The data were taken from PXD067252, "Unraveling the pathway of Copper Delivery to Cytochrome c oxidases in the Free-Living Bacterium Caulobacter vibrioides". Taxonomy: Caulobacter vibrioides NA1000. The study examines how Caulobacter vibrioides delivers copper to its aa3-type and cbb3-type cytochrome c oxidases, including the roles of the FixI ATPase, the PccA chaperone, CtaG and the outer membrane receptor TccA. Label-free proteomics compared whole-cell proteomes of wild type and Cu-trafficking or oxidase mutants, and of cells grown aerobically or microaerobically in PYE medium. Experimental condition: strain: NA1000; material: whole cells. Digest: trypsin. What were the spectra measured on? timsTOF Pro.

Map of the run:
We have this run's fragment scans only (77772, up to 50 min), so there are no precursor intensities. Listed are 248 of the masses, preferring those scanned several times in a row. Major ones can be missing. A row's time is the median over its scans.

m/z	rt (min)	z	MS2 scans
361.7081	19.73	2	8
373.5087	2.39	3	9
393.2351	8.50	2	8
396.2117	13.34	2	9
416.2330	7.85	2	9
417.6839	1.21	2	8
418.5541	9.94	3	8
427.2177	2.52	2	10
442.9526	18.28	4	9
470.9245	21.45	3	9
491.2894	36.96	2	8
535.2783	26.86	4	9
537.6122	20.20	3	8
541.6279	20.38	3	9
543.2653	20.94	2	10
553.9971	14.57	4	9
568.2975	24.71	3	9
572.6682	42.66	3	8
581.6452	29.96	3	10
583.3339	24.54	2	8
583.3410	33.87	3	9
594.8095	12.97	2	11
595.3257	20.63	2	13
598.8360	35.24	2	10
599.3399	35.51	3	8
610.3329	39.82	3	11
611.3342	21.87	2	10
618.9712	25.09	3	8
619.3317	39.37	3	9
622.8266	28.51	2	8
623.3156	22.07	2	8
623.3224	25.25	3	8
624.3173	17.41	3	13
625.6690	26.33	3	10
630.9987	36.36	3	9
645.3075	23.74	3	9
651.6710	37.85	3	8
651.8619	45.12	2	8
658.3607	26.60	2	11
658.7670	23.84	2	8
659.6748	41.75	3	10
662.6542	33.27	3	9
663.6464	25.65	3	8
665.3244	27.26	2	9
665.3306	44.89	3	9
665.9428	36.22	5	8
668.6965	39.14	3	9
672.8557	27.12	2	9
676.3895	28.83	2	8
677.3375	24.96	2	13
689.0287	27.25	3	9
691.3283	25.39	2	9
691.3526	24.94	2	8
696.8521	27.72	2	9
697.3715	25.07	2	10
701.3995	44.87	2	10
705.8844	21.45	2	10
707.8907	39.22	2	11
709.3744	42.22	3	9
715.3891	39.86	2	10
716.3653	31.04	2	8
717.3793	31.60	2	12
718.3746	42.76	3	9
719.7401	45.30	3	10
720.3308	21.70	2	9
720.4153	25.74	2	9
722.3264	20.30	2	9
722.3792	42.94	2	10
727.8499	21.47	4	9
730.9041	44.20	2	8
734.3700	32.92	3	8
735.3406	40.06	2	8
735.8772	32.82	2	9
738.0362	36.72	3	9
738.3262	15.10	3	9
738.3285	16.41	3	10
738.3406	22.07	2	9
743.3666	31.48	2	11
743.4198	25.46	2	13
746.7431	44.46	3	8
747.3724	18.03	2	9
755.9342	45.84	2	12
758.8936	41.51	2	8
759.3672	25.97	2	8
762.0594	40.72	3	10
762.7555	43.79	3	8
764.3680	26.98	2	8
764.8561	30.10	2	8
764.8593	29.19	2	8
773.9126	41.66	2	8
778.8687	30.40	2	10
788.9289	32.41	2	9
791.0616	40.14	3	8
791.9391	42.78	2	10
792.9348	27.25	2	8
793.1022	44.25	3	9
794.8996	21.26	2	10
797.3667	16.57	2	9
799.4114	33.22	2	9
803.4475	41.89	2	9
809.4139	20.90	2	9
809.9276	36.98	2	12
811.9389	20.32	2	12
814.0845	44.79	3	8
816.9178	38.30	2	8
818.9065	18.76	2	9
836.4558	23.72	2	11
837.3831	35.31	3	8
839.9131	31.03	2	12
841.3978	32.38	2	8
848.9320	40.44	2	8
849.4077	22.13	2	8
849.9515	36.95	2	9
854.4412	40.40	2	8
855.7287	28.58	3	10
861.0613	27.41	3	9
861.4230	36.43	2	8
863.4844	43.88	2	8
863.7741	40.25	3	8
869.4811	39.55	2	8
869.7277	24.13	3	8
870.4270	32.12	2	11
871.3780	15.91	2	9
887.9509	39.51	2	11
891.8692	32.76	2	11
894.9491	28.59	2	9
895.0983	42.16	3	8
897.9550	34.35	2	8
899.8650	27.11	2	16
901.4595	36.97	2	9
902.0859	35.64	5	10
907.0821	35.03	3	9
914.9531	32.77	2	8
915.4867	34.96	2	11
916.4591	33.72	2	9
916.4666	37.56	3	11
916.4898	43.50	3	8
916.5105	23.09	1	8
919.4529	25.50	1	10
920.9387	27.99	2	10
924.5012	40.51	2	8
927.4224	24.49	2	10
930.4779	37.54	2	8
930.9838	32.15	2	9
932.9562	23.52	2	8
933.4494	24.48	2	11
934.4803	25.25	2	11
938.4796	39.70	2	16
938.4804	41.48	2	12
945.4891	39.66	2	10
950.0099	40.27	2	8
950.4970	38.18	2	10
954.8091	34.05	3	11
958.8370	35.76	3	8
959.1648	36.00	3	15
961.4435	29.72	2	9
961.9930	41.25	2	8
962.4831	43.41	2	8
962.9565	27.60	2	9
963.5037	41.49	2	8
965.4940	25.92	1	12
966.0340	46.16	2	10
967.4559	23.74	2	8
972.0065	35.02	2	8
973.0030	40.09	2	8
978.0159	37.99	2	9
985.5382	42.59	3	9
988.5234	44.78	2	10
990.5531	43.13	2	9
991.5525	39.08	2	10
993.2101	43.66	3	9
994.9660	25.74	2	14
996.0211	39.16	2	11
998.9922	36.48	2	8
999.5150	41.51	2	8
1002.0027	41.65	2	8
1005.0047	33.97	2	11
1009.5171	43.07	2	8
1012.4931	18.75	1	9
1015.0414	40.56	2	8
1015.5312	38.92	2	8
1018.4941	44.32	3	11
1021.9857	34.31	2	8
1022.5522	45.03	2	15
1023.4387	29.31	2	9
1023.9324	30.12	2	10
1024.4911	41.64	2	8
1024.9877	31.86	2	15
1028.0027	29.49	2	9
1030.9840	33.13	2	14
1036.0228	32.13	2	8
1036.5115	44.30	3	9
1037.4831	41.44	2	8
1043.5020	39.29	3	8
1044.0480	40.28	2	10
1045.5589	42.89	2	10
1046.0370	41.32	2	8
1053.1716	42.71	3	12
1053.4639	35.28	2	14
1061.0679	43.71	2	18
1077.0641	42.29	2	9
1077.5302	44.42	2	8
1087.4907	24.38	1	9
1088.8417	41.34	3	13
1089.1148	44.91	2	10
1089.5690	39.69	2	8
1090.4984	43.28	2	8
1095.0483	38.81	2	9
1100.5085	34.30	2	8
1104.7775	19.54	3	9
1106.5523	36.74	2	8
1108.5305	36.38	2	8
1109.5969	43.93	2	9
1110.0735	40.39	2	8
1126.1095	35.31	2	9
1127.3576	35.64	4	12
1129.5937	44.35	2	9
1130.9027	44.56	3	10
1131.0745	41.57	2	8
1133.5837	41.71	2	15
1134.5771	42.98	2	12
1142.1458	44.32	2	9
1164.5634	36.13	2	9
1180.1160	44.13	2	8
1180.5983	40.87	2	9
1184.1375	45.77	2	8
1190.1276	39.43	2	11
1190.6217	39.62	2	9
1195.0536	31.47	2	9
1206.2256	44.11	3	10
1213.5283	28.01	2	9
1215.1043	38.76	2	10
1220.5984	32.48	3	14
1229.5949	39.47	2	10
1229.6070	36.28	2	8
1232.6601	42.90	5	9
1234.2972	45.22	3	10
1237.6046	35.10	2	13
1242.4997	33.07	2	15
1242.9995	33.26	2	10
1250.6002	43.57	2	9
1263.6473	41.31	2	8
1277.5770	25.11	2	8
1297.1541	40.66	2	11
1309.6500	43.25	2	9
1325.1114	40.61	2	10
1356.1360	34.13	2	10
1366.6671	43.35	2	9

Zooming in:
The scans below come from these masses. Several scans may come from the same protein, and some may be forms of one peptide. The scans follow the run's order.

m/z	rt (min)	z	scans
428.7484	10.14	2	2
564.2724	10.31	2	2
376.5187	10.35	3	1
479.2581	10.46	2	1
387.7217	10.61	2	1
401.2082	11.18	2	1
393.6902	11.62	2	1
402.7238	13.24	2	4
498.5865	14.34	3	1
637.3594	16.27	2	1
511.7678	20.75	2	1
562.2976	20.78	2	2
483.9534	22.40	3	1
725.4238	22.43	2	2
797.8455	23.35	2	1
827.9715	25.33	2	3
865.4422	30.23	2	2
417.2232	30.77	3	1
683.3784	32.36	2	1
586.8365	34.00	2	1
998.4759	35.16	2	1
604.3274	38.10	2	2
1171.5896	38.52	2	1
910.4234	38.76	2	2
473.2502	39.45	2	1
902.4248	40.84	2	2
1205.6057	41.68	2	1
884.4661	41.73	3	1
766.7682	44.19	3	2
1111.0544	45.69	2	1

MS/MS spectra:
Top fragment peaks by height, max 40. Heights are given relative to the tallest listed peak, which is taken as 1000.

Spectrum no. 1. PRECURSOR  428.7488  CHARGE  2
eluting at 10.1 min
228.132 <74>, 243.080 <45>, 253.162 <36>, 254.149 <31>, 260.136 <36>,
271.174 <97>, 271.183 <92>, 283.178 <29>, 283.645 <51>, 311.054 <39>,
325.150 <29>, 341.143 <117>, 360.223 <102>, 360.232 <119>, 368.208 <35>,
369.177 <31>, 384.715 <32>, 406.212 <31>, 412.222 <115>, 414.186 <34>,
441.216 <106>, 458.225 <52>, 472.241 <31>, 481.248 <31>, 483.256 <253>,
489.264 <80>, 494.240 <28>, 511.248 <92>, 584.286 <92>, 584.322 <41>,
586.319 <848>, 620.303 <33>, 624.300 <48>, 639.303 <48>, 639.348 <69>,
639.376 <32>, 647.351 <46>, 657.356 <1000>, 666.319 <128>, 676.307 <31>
Peak assignments:
360.223 → y4+
489.264 → y5+
586.319 → y6+
657.356 → y7+
271.174 → b3+
472.241 → y5-NH3+
639.348 → y7-H2O+
384.715 → y8-NH3++
253.162 → b3-H2O+
254.149 → b3-NH3+
341.143 → int PEGG
Ranking:
#1 AKAPEGGVK - 99%
Source protein: Acetylornithine deacetylase (CCNA_03746, A0A0H3CFT4)

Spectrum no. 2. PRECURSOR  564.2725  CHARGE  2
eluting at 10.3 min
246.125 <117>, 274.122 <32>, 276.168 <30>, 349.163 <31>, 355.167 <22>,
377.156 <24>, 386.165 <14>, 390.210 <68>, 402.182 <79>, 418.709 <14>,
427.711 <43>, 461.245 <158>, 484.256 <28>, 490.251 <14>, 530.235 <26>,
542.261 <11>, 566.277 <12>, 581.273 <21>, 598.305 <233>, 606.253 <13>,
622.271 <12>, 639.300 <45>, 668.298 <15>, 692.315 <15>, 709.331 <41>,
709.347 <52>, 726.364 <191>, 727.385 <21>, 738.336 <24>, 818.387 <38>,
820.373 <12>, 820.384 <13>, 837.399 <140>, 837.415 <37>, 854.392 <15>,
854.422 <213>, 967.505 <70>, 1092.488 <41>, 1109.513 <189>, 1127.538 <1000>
Peak assignments:
276.168 → y2+
390.210 → y3+
461.245 → y4+
598.305 → y5+
726.364 → y6+
854.422 → y7+
427.711 → y7++
967.505 → y8+
484.256 → y8++
274.122 → b2+
402.182 → b3+
530.235 → b4+
738.336 → b6+
581.273 → y5-NH3+
709.331 → y6-NH3+
837.399 → y7-NH3+
418.709 → y7-H2O++
246.125 → a2+
1127.538 → prec+
Ranking:
#1 C(cam)LQQHANTR - 99%
Source protein: Uncharacterized protein (CCNA_01186, A0A0H3C8V0)

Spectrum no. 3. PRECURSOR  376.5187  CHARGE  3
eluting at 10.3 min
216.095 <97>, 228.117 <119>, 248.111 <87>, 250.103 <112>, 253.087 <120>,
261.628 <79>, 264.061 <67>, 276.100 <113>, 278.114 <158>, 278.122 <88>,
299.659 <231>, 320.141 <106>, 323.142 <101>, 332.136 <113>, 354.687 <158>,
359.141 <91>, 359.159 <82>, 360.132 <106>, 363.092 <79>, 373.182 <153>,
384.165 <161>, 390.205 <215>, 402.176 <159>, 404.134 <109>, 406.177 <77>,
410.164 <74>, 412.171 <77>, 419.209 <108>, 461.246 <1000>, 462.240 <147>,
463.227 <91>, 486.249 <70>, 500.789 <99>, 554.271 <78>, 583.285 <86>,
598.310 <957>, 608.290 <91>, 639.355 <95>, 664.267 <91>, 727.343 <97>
The same neutral mass as scan 2, at another charge and at about the same time. The peaks in common include that scan's b3+, y3+, y4+ and y5+.
Peak assignments:
390.205 → y3+
461.246 → y4+
598.310 → y5+
299.659 → y5++
402.176 → b3+
373.182 → y3-NH3+
354.687 → y6-H2O++
419.209 → y7-NH3++
384.165 → b3-H2O+
216.095 → int NT
Ranking:
#1 C(cam)LQQHANTR - 99%
Source protein: Uncharacterized protein (CCNA_01186, A0A0H3C8V0)

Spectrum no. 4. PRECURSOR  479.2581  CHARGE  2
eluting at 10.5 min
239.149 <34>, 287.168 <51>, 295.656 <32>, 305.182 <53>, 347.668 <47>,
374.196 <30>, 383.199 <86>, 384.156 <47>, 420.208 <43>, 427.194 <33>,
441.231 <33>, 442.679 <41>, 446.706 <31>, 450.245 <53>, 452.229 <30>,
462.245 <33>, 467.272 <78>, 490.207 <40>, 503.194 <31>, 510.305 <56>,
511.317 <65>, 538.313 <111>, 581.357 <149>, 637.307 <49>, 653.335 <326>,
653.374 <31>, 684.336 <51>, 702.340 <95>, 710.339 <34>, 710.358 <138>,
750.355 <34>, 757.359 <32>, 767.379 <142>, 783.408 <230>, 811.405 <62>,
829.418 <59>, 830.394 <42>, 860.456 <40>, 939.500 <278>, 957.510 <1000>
Peak assignments:
305.182 → y3+
420.208 → y4+
702.340 → y7+
467.272 → b4+
538.313 → b5+
653.335 → b6+
710.358 → b7+
811.405 → b8+
287.168 → y3-H2O+
684.336 → y7-H2O+
239.149 → b2-NH3+
450.245 → b4-NH3+
783.408 → a8+
957.510 → prec+
Ranking:
#1 RVPNADGTK - 99%
Source protein: Acetylornithine deacetylase (CCNA_03746, A0A0H3CFT4)

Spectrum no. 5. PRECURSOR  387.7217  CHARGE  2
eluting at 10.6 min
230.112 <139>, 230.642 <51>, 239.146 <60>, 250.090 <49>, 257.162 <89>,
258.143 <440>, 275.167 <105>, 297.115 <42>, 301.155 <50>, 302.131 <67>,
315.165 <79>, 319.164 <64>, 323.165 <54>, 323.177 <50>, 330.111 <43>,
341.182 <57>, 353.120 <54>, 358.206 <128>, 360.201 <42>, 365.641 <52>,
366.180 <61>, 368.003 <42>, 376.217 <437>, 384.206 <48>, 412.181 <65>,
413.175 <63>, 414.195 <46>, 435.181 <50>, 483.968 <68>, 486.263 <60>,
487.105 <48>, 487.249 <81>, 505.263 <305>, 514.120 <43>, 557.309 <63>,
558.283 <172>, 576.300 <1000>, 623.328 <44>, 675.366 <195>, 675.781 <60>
Peak assignments:
275.167 → y2+
376.217 → y3+
505.263 → y4+
576.300 → y5+
675.366 → y6+
257.162 → y2-H2O+
258.143 → y2-NH3+
358.206 → y3-H2O+
487.249 → y4-H2O+
558.283 → y5-H2O+
230.112 → int TQ
302.131 → int AET
Ranking:
#1 VVAETQK - 99%
Source protein: Probable GTP-binding protein EngB (engB, B8H1E7)

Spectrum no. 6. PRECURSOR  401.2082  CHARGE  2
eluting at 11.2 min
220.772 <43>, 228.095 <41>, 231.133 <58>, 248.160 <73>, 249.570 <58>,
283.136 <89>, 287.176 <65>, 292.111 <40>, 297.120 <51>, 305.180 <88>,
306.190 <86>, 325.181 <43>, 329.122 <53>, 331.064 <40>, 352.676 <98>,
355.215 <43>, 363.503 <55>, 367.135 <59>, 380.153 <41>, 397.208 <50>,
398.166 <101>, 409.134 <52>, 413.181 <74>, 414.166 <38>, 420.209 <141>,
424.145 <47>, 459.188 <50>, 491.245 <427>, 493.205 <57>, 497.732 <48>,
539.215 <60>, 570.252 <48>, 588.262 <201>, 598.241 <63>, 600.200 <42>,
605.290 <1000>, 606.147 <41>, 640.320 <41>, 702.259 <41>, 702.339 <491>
Against scan 4, the neutral mass is about 156.10 Da lighter. Recurring here: scan 4's y3+, y4+ and y7+.
Peak assignments:
248.160 → y2+
305.180 → y3+
420.209 → y4+
491.245 → y5+
605.290 → y6+
702.339 → y7+
231.133 → y2-NH3+
287.176 → y3-H2O+
588.262 → y6-NH3+
398.166 → int PNAD
Ranking:
#1 VPNADGTK - 99%
Source protein: Acetylornithine deacetylase (CCNA_03746, A0A0H3CFT4)

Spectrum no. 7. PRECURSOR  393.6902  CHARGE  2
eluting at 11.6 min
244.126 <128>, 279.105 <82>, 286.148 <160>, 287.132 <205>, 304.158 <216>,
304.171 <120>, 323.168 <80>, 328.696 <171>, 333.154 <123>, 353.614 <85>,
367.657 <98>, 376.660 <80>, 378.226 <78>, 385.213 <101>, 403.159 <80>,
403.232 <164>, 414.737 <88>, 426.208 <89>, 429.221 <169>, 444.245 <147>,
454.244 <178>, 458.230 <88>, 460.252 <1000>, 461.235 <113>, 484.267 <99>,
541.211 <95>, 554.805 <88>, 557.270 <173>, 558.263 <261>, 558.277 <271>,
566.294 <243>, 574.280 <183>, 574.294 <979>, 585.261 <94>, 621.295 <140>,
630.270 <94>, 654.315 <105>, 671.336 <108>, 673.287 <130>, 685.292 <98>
Peak assignments:
304.158 → y2+
403.232 → y3+
460.252 → y4+
574.294 → y5+
671.336 → y6+
286.148 → y2-H2O+
287.132 → y2-NH3+
385.213 → y3-H2O+
557.270 → y5-NH3+
654.315 → y6-NH3+
Ranking:
#1 DPNGVER - 99%
Source protein: Acetolactate synthase small subunit (CCNA_02186, A0A0H3CBE5)

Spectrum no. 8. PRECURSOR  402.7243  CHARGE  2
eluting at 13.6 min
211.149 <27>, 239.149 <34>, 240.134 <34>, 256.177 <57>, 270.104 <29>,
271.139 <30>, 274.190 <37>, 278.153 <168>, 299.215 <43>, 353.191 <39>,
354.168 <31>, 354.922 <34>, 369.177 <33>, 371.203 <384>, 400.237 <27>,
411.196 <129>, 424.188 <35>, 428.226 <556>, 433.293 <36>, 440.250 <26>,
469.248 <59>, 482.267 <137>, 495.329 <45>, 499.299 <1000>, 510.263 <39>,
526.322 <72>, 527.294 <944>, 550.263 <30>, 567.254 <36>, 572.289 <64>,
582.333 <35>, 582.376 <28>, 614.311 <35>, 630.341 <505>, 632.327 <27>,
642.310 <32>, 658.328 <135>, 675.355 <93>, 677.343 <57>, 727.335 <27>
Peak assignments:
278.153 → y2+
256.177 → b2+
371.203 → b3+
428.226 → b4+
527.294 → b5+
658.328 → b6+
239.149 → b2-NH3+
353.191 → b3-H2O+
411.196 → b4-NH3+
510.263 → b5-NH3+
499.299 → a5+
630.341 → a6+
Ranking:
#1 RVDGVMK - 99%
Source protein: 2,5-dioxovalerate dehydrogenase (CCNA_02881, A0A0H3CBS0)

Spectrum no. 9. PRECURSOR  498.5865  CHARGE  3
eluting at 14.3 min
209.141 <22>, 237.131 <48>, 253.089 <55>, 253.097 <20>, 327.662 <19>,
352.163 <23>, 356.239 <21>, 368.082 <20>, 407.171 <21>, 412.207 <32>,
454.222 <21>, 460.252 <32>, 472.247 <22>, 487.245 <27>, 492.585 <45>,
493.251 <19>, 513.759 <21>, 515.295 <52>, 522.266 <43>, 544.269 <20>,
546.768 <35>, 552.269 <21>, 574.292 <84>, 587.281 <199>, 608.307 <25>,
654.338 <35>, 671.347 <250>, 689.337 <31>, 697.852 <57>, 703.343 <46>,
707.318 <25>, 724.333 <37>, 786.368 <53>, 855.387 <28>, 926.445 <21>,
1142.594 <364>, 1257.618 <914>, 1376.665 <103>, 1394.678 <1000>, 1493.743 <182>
Compared with scan 7, the neutral mass is about 707.37 Da heavier. Recurring here: that scan's y4+, y5+ and y6+.
Peak assignments:
460.252 → y4+
574.292 → y5+
671.347 → y6+
786.368 → y7+
522.266 → y9++
1142.594 → y10+
1257.618 → y11+
1394.678 → y12+
697.852 → y12++
237.131 → b2+
352.163 → b3+
412.207 → b7++
327.662 → y6-NH3++
513.759 → y9-NH3++
1376.665 → y12-H2O+
689.337 → y12-NH3++
587.281 → b11-NH3++
209.141 → a2+
492.585 → prec-H2O+++
1493.743 → prec+
Ranking:
#1 VHDVTRDPNGVER - 99%
Source protein: Acetolactate synthase small subunit (CCNA_02186, A0A0H3CBE5)

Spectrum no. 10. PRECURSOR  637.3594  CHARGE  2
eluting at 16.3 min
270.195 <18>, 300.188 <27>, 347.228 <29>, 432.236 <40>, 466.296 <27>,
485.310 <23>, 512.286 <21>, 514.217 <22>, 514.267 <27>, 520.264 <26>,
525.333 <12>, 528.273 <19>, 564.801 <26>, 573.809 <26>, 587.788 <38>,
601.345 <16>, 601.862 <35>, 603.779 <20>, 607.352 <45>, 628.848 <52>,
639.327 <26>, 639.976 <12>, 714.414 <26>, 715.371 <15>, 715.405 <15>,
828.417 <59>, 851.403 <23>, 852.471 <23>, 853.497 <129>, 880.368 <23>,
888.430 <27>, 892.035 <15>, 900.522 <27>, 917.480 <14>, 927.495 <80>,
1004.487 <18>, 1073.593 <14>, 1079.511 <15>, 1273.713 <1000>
Peak assignments: no ion series assigned
Ranking: none found

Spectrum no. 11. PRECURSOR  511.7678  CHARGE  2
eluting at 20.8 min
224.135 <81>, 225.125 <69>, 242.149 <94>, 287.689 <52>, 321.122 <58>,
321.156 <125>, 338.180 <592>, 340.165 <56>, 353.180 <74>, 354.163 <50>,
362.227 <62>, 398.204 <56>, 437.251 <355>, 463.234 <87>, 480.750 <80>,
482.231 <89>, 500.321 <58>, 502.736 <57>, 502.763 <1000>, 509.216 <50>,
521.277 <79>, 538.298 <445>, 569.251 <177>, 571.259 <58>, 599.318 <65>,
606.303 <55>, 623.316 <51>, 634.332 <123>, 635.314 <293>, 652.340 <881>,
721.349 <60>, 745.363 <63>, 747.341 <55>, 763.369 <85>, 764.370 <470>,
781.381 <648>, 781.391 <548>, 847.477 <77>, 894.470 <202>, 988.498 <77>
Peak assignments:
338.180 → y2+
437.251 → y3+
538.298 → y4+
652.340 → y5+
781.381 → y6+
894.470 → y7+
242.149 → b2+
321.156 → y2-NH3+
521.277 → y4-NH3+
634.332 → y5-H2O+
635.314 → y5-NH3+
763.369 → y6-H2O+
224.135 → b2-H2O+
225.125 → b2-NH3+
353.180 → b3-H2O+
354.163 → b3-NH3+
569.251 → b5-NH3+
502.763 → prec-H2O++
Ranking:
#1 QLENTVYR - 99%
Source protein: DNA-binding transcriptional regulator NtrC (tacA, A0A0H3CC96)

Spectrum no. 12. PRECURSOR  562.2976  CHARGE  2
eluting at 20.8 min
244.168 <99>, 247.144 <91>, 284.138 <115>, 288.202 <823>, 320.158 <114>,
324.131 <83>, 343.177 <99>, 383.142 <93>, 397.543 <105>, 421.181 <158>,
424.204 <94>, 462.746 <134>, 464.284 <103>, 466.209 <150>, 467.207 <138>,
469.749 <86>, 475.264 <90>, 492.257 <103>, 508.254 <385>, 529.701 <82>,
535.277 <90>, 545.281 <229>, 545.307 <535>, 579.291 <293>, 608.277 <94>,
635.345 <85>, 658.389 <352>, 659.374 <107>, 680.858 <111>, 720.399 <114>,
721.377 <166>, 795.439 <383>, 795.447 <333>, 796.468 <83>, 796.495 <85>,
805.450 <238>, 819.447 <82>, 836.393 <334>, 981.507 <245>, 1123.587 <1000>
Peak assignments:
288.202 → y2+
545.307 → y5+
658.389 → y6+
795.447 → y7+
462.746 → y8++
981.507 → y9+
466.209 → b5+
579.291 → b6+
721.377 → b8+
836.393 → b9+
1123.587 → prec+
324.131 → int GEH
Ranking:
#1 AAGEHLAADIR - 99%
Source protein: alpha-L-rhamnosidase (CCNA_01029, A0A0H3C8G4)

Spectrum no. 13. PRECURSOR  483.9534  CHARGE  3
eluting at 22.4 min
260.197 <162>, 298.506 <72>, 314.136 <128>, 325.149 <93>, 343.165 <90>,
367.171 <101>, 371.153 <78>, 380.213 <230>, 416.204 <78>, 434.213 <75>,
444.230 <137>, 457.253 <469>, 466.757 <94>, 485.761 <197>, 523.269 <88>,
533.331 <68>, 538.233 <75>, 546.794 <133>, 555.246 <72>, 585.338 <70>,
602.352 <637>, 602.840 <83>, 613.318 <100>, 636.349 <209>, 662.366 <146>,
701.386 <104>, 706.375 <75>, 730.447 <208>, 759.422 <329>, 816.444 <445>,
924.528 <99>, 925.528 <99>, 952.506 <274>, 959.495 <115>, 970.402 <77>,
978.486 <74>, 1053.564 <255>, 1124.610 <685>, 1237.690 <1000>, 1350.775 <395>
Peak assignments:
260.197 → y2+
602.352 → y6+
730.447 → y7+
924.528 → y9+
1053.564 → y10+
1124.610 → y11+
1237.690 → y12+
1350.775 → y13+
925.528 → y9+ 13C
Ranking:
#1 VLLAEGHKPSASLK - 99%
Source protein: DUF4908 domain-containing protein (CCNA_00546, A0A0H3C730)

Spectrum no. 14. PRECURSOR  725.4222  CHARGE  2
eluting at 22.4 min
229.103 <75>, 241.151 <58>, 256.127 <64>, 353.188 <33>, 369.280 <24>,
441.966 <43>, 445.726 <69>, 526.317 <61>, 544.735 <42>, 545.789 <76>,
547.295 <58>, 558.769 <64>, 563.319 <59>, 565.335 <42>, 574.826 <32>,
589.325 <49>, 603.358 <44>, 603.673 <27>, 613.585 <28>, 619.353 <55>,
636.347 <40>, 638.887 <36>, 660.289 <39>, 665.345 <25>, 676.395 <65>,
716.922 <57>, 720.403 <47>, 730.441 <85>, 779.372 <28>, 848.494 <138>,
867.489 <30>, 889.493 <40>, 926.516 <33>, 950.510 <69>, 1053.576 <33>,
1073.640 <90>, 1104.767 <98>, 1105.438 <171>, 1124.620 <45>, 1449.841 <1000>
The same neutral mass as scan 13, at another charge and at about the same time. Shared peaks include scan 13's y7+, y10+ and y11+.
Peak assignments:
730.441 → y7+
867.489 → y8+
1053.576 → y10+
1124.620 → y11+
619.353 → y12++
526.317 → b5+
720.403 → b7+
848.494 → b8+
565.335 → b6-H2O+
716.922 → prec-NH3++
1449.841 → prec+
Ranking:
#1 VLLAEGHKPSASLK - 99%
Source protein: DUF4908 domain-containing protein (CCNA_00546, A0A0H3C730)

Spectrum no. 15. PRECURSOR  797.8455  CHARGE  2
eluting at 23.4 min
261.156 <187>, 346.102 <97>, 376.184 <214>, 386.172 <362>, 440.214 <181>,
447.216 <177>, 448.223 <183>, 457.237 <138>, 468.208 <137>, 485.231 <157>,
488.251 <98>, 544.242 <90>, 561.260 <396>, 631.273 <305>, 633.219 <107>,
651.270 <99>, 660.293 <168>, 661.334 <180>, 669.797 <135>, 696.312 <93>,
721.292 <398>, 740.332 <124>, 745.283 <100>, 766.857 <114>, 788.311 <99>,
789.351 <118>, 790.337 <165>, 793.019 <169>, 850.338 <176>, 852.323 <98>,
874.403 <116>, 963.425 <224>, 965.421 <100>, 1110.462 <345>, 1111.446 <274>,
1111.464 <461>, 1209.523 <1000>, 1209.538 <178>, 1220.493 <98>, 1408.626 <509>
Peak assignments:
261.156 → y3+
376.184 → y4+
447.216 → y5+
561.260 → y6+
721.292 → y7+
850.338 → y8+
963.425 → y9+
1110.462 → y10+
1209.523 → y11+
1408.626 → y13+
740.332 → y14++
386.172 → b4+
485.231 → b5+
874.403 → b8+
544.242 → y6-NH3+
660.293 → y12-H2O++
696.312 → y13-NH3++
468.208 → b5-NH3+
1111.464 → y10+ 13C
Ranking:
#1 DAAQVM(ox)LEC(cam)NADGGK - 99%
Source protein: Uncharacterized protein (CCNA_01186, A0A0H3C8V0)

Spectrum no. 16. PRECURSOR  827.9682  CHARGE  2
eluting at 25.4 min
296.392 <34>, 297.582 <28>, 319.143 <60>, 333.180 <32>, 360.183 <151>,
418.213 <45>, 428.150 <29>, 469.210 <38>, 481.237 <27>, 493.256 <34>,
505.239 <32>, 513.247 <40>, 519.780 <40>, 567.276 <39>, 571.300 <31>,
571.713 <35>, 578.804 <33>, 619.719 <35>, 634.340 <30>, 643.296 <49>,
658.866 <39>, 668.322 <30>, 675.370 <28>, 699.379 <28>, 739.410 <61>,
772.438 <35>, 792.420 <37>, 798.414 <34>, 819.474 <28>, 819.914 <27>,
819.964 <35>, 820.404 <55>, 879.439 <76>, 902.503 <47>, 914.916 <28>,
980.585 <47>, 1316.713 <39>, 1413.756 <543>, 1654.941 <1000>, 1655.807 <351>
Peak assignments:
675.370 → y6+
1316.713 → y12+
658.866 → y12++
1413.756 → y13+
980.585 → b9+
819.474 → prec-NH3++
1654.941 → prec+
Ranking:
#1 IKPAEVDKVVAETQK - 60%
Source protein: Probable GTP-binding protein EngB (engB, B8H1E7), if the peptide is right

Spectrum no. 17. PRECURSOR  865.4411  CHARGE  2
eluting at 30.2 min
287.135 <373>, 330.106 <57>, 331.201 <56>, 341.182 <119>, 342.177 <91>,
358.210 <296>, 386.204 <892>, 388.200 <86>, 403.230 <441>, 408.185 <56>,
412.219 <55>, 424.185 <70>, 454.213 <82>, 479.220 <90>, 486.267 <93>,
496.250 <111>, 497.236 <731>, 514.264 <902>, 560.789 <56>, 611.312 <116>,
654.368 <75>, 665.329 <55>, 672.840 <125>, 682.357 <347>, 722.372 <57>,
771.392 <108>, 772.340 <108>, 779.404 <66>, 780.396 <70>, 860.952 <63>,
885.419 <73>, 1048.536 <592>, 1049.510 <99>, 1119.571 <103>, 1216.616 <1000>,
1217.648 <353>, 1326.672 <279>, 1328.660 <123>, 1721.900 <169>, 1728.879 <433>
Peak assignments:
331.201 → y3+
722.372 → y6+
1048.536 → y10+
1119.571 → y11+
1216.616 → y12+
672.840 → y13++
287.135 → b3+
386.204 → b4+
514.264 → b5+
611.312 → b6+
682.357 → b7+
779.404 → b8+
1326.672 → y13-H2O+
496.250 → b5-H2O+
497.236 → b5-NH3+
665.329 → b7-NH3+
358.210 → a4+
486.267 → a5+
342.177 → int NVQ
Ranking:
#1 TANVQPAPASAYDLSPK - 99%
Source protein: Acetolactate synthase small subunit (CCNA_02186, A0A0H3CBE5)

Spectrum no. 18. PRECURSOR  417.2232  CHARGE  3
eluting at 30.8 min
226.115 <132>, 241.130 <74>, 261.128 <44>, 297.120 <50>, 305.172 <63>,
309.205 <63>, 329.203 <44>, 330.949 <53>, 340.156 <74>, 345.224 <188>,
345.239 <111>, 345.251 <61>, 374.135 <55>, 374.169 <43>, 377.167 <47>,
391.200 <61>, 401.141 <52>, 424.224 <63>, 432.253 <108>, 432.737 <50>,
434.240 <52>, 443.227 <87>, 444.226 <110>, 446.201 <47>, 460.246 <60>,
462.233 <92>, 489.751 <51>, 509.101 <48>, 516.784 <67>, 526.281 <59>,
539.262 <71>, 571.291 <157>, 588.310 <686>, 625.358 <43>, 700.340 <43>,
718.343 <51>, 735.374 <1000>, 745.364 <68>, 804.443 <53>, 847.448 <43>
Peak assignments:
345.224 → y3+
460.246 → y4+
588.310 → y5+
735.374 → y6+
489.751 → y8++
443.227 → y4-NH3+
571.291 → y5-NH3+
718.343 → y6-NH3+
462.233 → int ADKF
Ranking:
#1 SIADKFQDLGR - 99%
Source protein: Probable GTP-binding protein EngB (engB, B8H1E7)

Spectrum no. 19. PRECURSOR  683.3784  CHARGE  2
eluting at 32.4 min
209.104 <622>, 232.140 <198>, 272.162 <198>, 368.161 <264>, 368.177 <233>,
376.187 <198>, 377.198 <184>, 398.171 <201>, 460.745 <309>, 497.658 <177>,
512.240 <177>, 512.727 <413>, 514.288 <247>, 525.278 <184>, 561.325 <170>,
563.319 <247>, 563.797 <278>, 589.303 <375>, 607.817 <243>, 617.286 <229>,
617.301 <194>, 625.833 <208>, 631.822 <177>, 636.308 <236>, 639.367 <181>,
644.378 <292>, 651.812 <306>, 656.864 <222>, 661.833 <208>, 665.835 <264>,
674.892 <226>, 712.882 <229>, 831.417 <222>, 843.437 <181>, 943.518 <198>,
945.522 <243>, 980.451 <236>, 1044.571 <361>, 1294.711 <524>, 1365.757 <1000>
Peak assignments:
644.378 → y6+
943.518 → y9+
1044.571 → y10+
1294.711 → y12+
209.104 → b2+
1365.757 → prec+
Ranking:
#1 AHLTGELLIGGER - 90%
Source protein: 2,5-dioxovalerate dehydrogenase (CCNA_02881, A0A0H3CBS0)

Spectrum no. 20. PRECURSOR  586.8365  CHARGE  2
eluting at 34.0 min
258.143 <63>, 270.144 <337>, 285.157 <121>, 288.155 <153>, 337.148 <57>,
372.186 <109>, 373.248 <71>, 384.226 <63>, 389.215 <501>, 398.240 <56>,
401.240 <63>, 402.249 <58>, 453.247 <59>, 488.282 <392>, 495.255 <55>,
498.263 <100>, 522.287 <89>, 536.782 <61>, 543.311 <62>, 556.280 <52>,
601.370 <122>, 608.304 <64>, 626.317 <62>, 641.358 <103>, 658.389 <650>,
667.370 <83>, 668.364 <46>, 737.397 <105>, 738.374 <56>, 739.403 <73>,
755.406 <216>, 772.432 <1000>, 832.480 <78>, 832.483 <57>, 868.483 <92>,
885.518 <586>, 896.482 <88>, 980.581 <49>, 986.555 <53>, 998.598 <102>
Peak assignments:
389.215 → y3+
488.282 → y4+
601.370 → y5+
658.389 → y6+
772.432 → y7+
885.518 → y8+
998.598 → y9+
543.311 → y10++
288.155 → b3+
401.240 → b4+
258.143 → y2-NH3+
372.186 → y3-NH3+
641.358 → y6-NH3+
755.406 → y7-NH3+
868.483 → y8-NH3+
270.144 → b3-H2O+
498.263 → b5-NH3+
667.370 → b7-H2O+
668.364 → b7-NH3+
373.248 → a4+
285.157 → int ING
384.226 → int NGLV
398.240 → int LING
Ranking:
#1 SSLINGLVNQK - 99%
Source protein: Probable GTP-binding protein EngB (engB, B8H1E7)

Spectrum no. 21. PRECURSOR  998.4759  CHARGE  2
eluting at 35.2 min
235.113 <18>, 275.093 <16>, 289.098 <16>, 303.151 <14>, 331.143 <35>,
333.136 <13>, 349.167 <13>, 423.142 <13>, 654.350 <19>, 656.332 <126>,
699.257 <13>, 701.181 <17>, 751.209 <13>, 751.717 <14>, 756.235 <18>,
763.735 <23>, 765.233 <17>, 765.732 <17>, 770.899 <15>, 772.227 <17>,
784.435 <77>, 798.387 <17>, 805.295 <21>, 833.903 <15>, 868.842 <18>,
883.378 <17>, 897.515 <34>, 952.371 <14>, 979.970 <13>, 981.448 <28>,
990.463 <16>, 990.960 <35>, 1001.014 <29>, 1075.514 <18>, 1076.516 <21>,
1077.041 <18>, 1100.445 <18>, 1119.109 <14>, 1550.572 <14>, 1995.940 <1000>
Peak assignments:
656.332 → y6+
784.435 → y7+
897.515 → y8+
331.143 → b3+
805.295 → b8+
952.371 → b9+
798.387 → b15++
303.151 → a3+
1995.940 → prec+
Ranking:
#1 AMQAGAC(cam)DFFIKPASPER - 90%
Source protein: DNA-binding transcriptional regulator NtrC (tacA, A0A0H3CC96)

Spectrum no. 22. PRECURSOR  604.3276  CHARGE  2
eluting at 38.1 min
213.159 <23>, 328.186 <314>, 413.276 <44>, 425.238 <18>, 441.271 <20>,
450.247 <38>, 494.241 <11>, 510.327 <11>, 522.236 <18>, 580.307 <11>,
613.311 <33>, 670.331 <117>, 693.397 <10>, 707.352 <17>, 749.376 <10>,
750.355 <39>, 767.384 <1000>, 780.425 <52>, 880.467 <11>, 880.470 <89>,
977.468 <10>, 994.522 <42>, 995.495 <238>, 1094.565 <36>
Peak assignments:
450.247 → y4+
613.311 → y5+
670.331 → y6+
767.384 → y7+
880.467 → y8+
995.495 → y9+
1094.565 → y10+
213.159 → b2+
328.186 → b3+
441.271 → b4+
750.355 → y7-NH3+
413.276 → a4+
425.238 → int VDLP
522.236 → int PGYGF
Ranking:
#1 LVDLPGYGFAR - 99%
Source protein: Probable GTP-binding protein EngB (engB, B8H1E7)
Looks chimeric with: TIDVSIEYLR [z=2] - y4+ 580.307, y5+ 693.397, y6+ 780.425, y8+ 994.522

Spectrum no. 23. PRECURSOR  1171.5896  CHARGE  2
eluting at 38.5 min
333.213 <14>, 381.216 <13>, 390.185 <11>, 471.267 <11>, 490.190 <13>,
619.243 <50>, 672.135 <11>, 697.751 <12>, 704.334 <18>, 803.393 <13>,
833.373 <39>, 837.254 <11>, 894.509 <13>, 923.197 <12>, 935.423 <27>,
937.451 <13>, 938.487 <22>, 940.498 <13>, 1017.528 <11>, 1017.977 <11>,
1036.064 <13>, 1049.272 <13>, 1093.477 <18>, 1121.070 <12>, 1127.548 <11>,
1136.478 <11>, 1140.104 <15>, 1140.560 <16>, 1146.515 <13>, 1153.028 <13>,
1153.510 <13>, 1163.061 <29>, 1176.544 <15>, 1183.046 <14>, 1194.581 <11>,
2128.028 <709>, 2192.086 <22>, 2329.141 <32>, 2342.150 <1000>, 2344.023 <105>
Peak assignments: no ion series assigned
Ranking: unidentified

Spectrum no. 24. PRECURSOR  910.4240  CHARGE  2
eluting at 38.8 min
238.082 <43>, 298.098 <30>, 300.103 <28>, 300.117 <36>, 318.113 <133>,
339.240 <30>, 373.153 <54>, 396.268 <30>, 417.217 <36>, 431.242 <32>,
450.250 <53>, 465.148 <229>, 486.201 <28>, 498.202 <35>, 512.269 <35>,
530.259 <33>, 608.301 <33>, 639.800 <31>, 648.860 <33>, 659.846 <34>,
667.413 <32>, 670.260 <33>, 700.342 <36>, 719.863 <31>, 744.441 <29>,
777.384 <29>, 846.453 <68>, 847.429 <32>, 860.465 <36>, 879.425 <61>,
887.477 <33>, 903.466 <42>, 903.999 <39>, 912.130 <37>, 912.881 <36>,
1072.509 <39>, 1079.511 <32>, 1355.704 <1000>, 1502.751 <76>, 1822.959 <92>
Peak assignments:
450.250 → y4+
846.453 → y8+
1355.704 → y13+
1502.751 → y14+
318.113 → b3+
465.148 → b4+
300.103 → b3-H2O+
498.202 → b5-CH4SO+
Ranking:
#1 MDAM(ox)PPSDLPEVAFAGR - 90%
Source protein: Probable GTP-binding protein EngB (engB, B8H1E7)

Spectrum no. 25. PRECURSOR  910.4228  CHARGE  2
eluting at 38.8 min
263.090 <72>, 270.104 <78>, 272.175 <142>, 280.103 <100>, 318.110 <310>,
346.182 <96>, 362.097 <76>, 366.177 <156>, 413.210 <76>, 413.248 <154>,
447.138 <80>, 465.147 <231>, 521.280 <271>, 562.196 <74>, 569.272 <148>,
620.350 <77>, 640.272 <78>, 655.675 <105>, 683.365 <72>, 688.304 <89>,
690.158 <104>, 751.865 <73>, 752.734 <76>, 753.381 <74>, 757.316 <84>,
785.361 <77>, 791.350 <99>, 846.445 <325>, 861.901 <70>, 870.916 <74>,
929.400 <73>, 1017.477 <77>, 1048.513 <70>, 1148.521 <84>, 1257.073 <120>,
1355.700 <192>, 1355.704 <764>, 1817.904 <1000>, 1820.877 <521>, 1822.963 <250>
Same precursor as scan 24 and at about the same time. Shared peaks include scan 24's b3+, b4+, y8+ and y13+.
Peak assignments:
521.280 → y5+
620.350 → y6+
846.445 → y8+
1355.700 → y13+
751.865 → y14++
318.110 → b3+
465.147 → b4+
562.196 → b5+
447.138 → b4-H2O+
Ranking:
#1 MDAM(ox)PPSDLPEVAFAGR - 90%
Source protein: Probable GTP-binding protein EngB (engB, B8H1E7)

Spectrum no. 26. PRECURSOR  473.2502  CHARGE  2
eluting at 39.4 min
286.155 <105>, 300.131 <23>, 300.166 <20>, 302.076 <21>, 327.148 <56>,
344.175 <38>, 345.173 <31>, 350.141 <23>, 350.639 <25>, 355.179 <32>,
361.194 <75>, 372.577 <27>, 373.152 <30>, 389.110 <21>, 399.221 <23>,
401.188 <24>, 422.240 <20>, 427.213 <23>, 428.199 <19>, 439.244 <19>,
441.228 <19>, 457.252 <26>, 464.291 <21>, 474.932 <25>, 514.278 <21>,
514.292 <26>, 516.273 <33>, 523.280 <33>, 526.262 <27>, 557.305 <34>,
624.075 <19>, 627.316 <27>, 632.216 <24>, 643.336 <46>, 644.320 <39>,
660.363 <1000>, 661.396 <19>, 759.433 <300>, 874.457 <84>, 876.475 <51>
Peak assignments:
361.194 → y2+
660.363 → y4+
759.433 → y5+
874.457 → y6+
344.175 → y2-NH3+
457.252 → y3-NH3+
643.336 → y4-NH3+
286.155 → int VW
Ranking:
#1 ADVWLWR - 98%
Source protein: Heat shock protein 15 (CCNA_00693, A0A0H3C624)

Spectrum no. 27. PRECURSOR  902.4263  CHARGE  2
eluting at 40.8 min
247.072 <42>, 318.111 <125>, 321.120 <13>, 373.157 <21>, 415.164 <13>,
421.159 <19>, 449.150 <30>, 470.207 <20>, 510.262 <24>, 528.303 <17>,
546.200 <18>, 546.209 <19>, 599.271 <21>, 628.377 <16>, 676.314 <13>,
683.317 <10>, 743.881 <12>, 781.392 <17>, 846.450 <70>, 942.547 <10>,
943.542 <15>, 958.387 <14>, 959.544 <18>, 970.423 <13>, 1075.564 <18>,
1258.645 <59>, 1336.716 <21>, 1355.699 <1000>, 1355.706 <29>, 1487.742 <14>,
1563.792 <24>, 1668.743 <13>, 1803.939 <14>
Against scan 25, this peptide measures about 15.99 Da lighter. Recurring here: that scan's b3+, y8+ and y13+. Moved by the same mass, divided by the ion's charge: that scan's b4+ to 449.150, b5+ to 546.209, y14++ to 743.881.
Peak assignments:
846.450 → y8+
959.544 → y9+
1258.645 → y12+
1355.699 → y13+
743.881 → y14++
247.072 → b2+
318.111 → b3+
449.150 → b4+
546.209 → b5+
958.387 → b9+
421.159 → a4+
415.164 → int DAMP
Ranking:
#1 MDAMPPSDLPEVAFAGR - 90%
Source protein: Probable GTP-binding protein EngB (engB, B8H1E7)

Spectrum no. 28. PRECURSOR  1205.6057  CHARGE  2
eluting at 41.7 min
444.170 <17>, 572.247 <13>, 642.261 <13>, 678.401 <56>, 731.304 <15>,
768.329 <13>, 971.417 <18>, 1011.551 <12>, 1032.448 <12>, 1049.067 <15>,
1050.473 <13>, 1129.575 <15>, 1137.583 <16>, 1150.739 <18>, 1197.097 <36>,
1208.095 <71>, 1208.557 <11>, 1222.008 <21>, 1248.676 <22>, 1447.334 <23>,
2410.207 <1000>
Peak assignments:
678.401 → y6+
1248.676 → y11+
444.170 → b4+
1197.097 → prec-NH3++
2410.207 → prec+
Ranking:
#1 DQAEQSATFALLVDNEPGVLHR - 60%
Source protein: Acetolactate synthase small subunit (CCNA_02186, A0A0H3CBE5), if the peptide is right

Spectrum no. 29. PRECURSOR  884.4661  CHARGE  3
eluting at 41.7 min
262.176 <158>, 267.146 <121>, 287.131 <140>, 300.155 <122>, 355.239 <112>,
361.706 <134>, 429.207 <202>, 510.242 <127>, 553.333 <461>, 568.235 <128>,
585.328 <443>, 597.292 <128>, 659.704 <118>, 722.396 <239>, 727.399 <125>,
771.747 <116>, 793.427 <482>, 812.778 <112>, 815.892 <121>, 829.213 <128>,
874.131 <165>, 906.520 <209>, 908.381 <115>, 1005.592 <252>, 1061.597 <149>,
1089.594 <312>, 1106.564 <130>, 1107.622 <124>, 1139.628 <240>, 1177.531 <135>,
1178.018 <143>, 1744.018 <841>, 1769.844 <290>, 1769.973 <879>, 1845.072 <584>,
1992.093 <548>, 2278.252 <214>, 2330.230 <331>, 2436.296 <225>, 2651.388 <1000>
Peak assignments:
585.328 → y5+
722.396 → y6+
361.706 → y6++
793.427 → y7+
906.520 → y8+
1005.592 → y9+
1744.018 → y17+
1845.072 → y18+
1992.093 → y19+
2278.252 → y22+
1139.628 → y22++
2436.296 → y24+
287.131 → b3+
908.381 → b9+
1177.531 → b12+
1107.622 → y22-CH4SO++
2330.230 → b24-H2O+
2651.388 → prec+
Ranking:
#1 TNASTGQM(ox)TPATSGVLLVLAHPALER - 90%
Source protein: NAD(P)H-quinone reductase (CCNA_00205, A0A0H3C4P7)

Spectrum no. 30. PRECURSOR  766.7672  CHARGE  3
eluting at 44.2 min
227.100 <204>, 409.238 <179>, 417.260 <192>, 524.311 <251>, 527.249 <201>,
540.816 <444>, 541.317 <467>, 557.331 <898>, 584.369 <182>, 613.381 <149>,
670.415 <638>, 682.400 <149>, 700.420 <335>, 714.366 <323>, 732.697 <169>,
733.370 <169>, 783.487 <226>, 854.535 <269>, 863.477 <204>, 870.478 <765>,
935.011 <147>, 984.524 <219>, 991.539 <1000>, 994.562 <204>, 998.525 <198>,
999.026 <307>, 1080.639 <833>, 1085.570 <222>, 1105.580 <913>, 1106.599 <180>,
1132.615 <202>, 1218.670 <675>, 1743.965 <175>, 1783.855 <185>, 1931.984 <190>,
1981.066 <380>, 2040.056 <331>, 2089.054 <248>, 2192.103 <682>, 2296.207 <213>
Peak assignments:
557.331 → y5+
670.415 → y6+
783.487 → y7+
854.535 → y8+
1080.639 → y10+
540.816 → y10++
417.260 → b3+
613.381 → b5+
700.420 → b6+
863.477 → b7+
991.539 → b8+
1105.580 → b9+
1218.670 → b10+
682.400 → b6-H2O+
714.366 → b12-NH3++
524.311 → int PEALL
541.317 → y10++ 13C
Ranking:
#1 FLRPVSYQNLPEALLPAELK - 99%
Source protein: 2,5-dioxovalerate dehydrogenase (CCNA_02881, A0A0H3CBS0)

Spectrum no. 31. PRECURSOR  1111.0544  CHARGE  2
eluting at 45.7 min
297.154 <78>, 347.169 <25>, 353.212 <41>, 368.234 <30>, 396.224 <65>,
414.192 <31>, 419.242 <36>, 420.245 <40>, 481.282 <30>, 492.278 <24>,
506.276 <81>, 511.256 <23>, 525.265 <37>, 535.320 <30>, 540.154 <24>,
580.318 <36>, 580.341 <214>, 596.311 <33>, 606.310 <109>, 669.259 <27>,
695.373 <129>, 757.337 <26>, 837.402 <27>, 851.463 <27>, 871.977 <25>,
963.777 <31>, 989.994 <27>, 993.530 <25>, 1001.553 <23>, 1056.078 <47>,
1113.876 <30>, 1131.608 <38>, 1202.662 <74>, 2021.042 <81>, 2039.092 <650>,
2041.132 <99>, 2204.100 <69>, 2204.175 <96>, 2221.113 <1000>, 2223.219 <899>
Peak assignments:
606.310 → y6+
989.994 → y20++
525.265 → b6+
596.311 → b7+
695.373 → b8+
2221.113 → prec+
Ranking:
#1 LEGPAGAVQSAYQIMVASTAEK - 60%
Source protein: alpha-L-rhamnosidase (CCNA_01029, A0A0H3C8G4), if the peptide is right

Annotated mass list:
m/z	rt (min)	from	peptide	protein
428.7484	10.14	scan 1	AKAPEGGVK	Acetylornithine deacetylase (A0A0H3CFT4)
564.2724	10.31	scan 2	C(cam)LQQHANTR	Uncharacterized protein (A0A0H3C8V0)
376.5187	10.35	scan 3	C(cam)LQQHANTR	Uncharacterized protein (A0A0H3C8V0)
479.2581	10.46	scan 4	RVPNADGTK	Acetylornithine deacetylase (A0A0H3CFT4)
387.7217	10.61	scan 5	VVAETQK	engB
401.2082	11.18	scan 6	VPNADGTK	Acetylornithine deacetylase (A0A0H3CFT4)
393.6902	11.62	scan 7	DPNGVER	Acetolactate synthase small subunit (A0A0H3CBE5)
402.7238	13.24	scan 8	RVDGVMK	2,5-dioxovalerate dehydrogenase (A0A0H3CBS0)
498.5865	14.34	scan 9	VHDVTRDPNGVER	Acetolactate synthase small subunit (A0A0H3CBE5)
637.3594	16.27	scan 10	unlabelled	-
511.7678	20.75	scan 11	QLENTVYR	tacA
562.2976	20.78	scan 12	AAGEHLAADIR	alpha-L-rhamnosidase (A0A0H3C8G4)
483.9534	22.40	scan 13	VLLAEGHKPSASLK	DUF4908 domain-containing protein (A0A0H3C730)
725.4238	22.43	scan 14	VLLAEGHKPSASLK	DUF4908 domain-containing protein (A0A0H3C730)
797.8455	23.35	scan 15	DAAQVM(ox)LEC(cam)NADGGK	Uncharacterized protein (A0A0H3C8V0)
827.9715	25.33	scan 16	IKPAEVDKVVAETQK (uncertain)	engB, if the peptide is right
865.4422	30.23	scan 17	TANVQPAPASAYDLSPK	Acetolactate synthase small subunit (A0A0H3CBE5)
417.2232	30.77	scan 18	SIADKFQDLGR	engB
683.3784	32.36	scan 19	AHLTGELLIGGER	2,5-dioxovalerate dehydrogenase (A0A0H3CBS0)
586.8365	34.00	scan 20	SSLINGLVNQK	engB
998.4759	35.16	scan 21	AMQAGAC(cam)DFFIKPASPER	tacA
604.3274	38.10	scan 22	LVDLPGYGFAR	engB
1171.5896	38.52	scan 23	unlabelled	-
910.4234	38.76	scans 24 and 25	MDAM(ox)PPSDLPEVAFAGR	engB
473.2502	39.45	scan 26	ADVWLWR	Heat shock protein 15 (A0A0H3C624)
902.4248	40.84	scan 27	MDAMPPSDLPEVAFAGR	engB
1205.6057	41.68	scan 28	DQAEQSATFALLVDNEPGVLHR (uncertain)	Acetolactate synthase small subunit (A0A0H3CBE5), if the peptide is right
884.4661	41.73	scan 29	TNASTGQM(ox)TPATSGVLLVLAHPALER	NAD(P)H-quinone reductase (A0A0H3C4P7)
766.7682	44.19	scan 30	FLRPVSYQNLPEALLPAELK	2,5-dioxovalerate dehydrogenase (A0A0H3CBS0)
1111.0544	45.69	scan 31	LEGPAGAVQSAYQIMVASTAEK (uncertain)	alpha-L-rhamnosidase (A0A0H3C8G4), if the peptide is right

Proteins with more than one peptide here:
- Scans 1, 4 and 6: 3 peptides of Acetylornithine deacetylase (CCNA_03746, A0A0H3CFT4). These scans cover residues 50-58 and 293-301 of its 391 residues.
- Scans 2, 3 and 15: 2 peptides of Uncharacterized protein (CCNA_01186, A0A0H3C8V0). These scans cover residues 34-57 of its 103 residues.
- Scans 5, 18, 20, 22, 24, 25 and 27: 5 peptides of Probable GTP-binding protein EngB (engB, B8H1E7). These scans cover residues 46-62, 68-78, 104-114, 118-128 and 186-192 of its 229 residues. Scan 16 may belong here too.
- Scans 7, 9 and 17: 3 peptides of Acetolactate synthase small subunit (CCNA_02186, A0A0H3CBE5). These scans cover residues 2-18 and 96-108 of its 185 residues. Scan 28 may belong here too.
- Scans 8, 19 and 30: 3 peptides of 2,5-dioxovalerate dehydrogenase (CCNA_02881, A0A0H3CBS0). These scans cover residues 2-14, 491-510 and 520-526 of its 528 residues.
- Scans 11 and 21: 2 peptides of DNA-binding transcriptional regulator NtrC (tacA, A0A0H3CC96). These scans cover residues 93-110 and 363-370 of its 488 residues.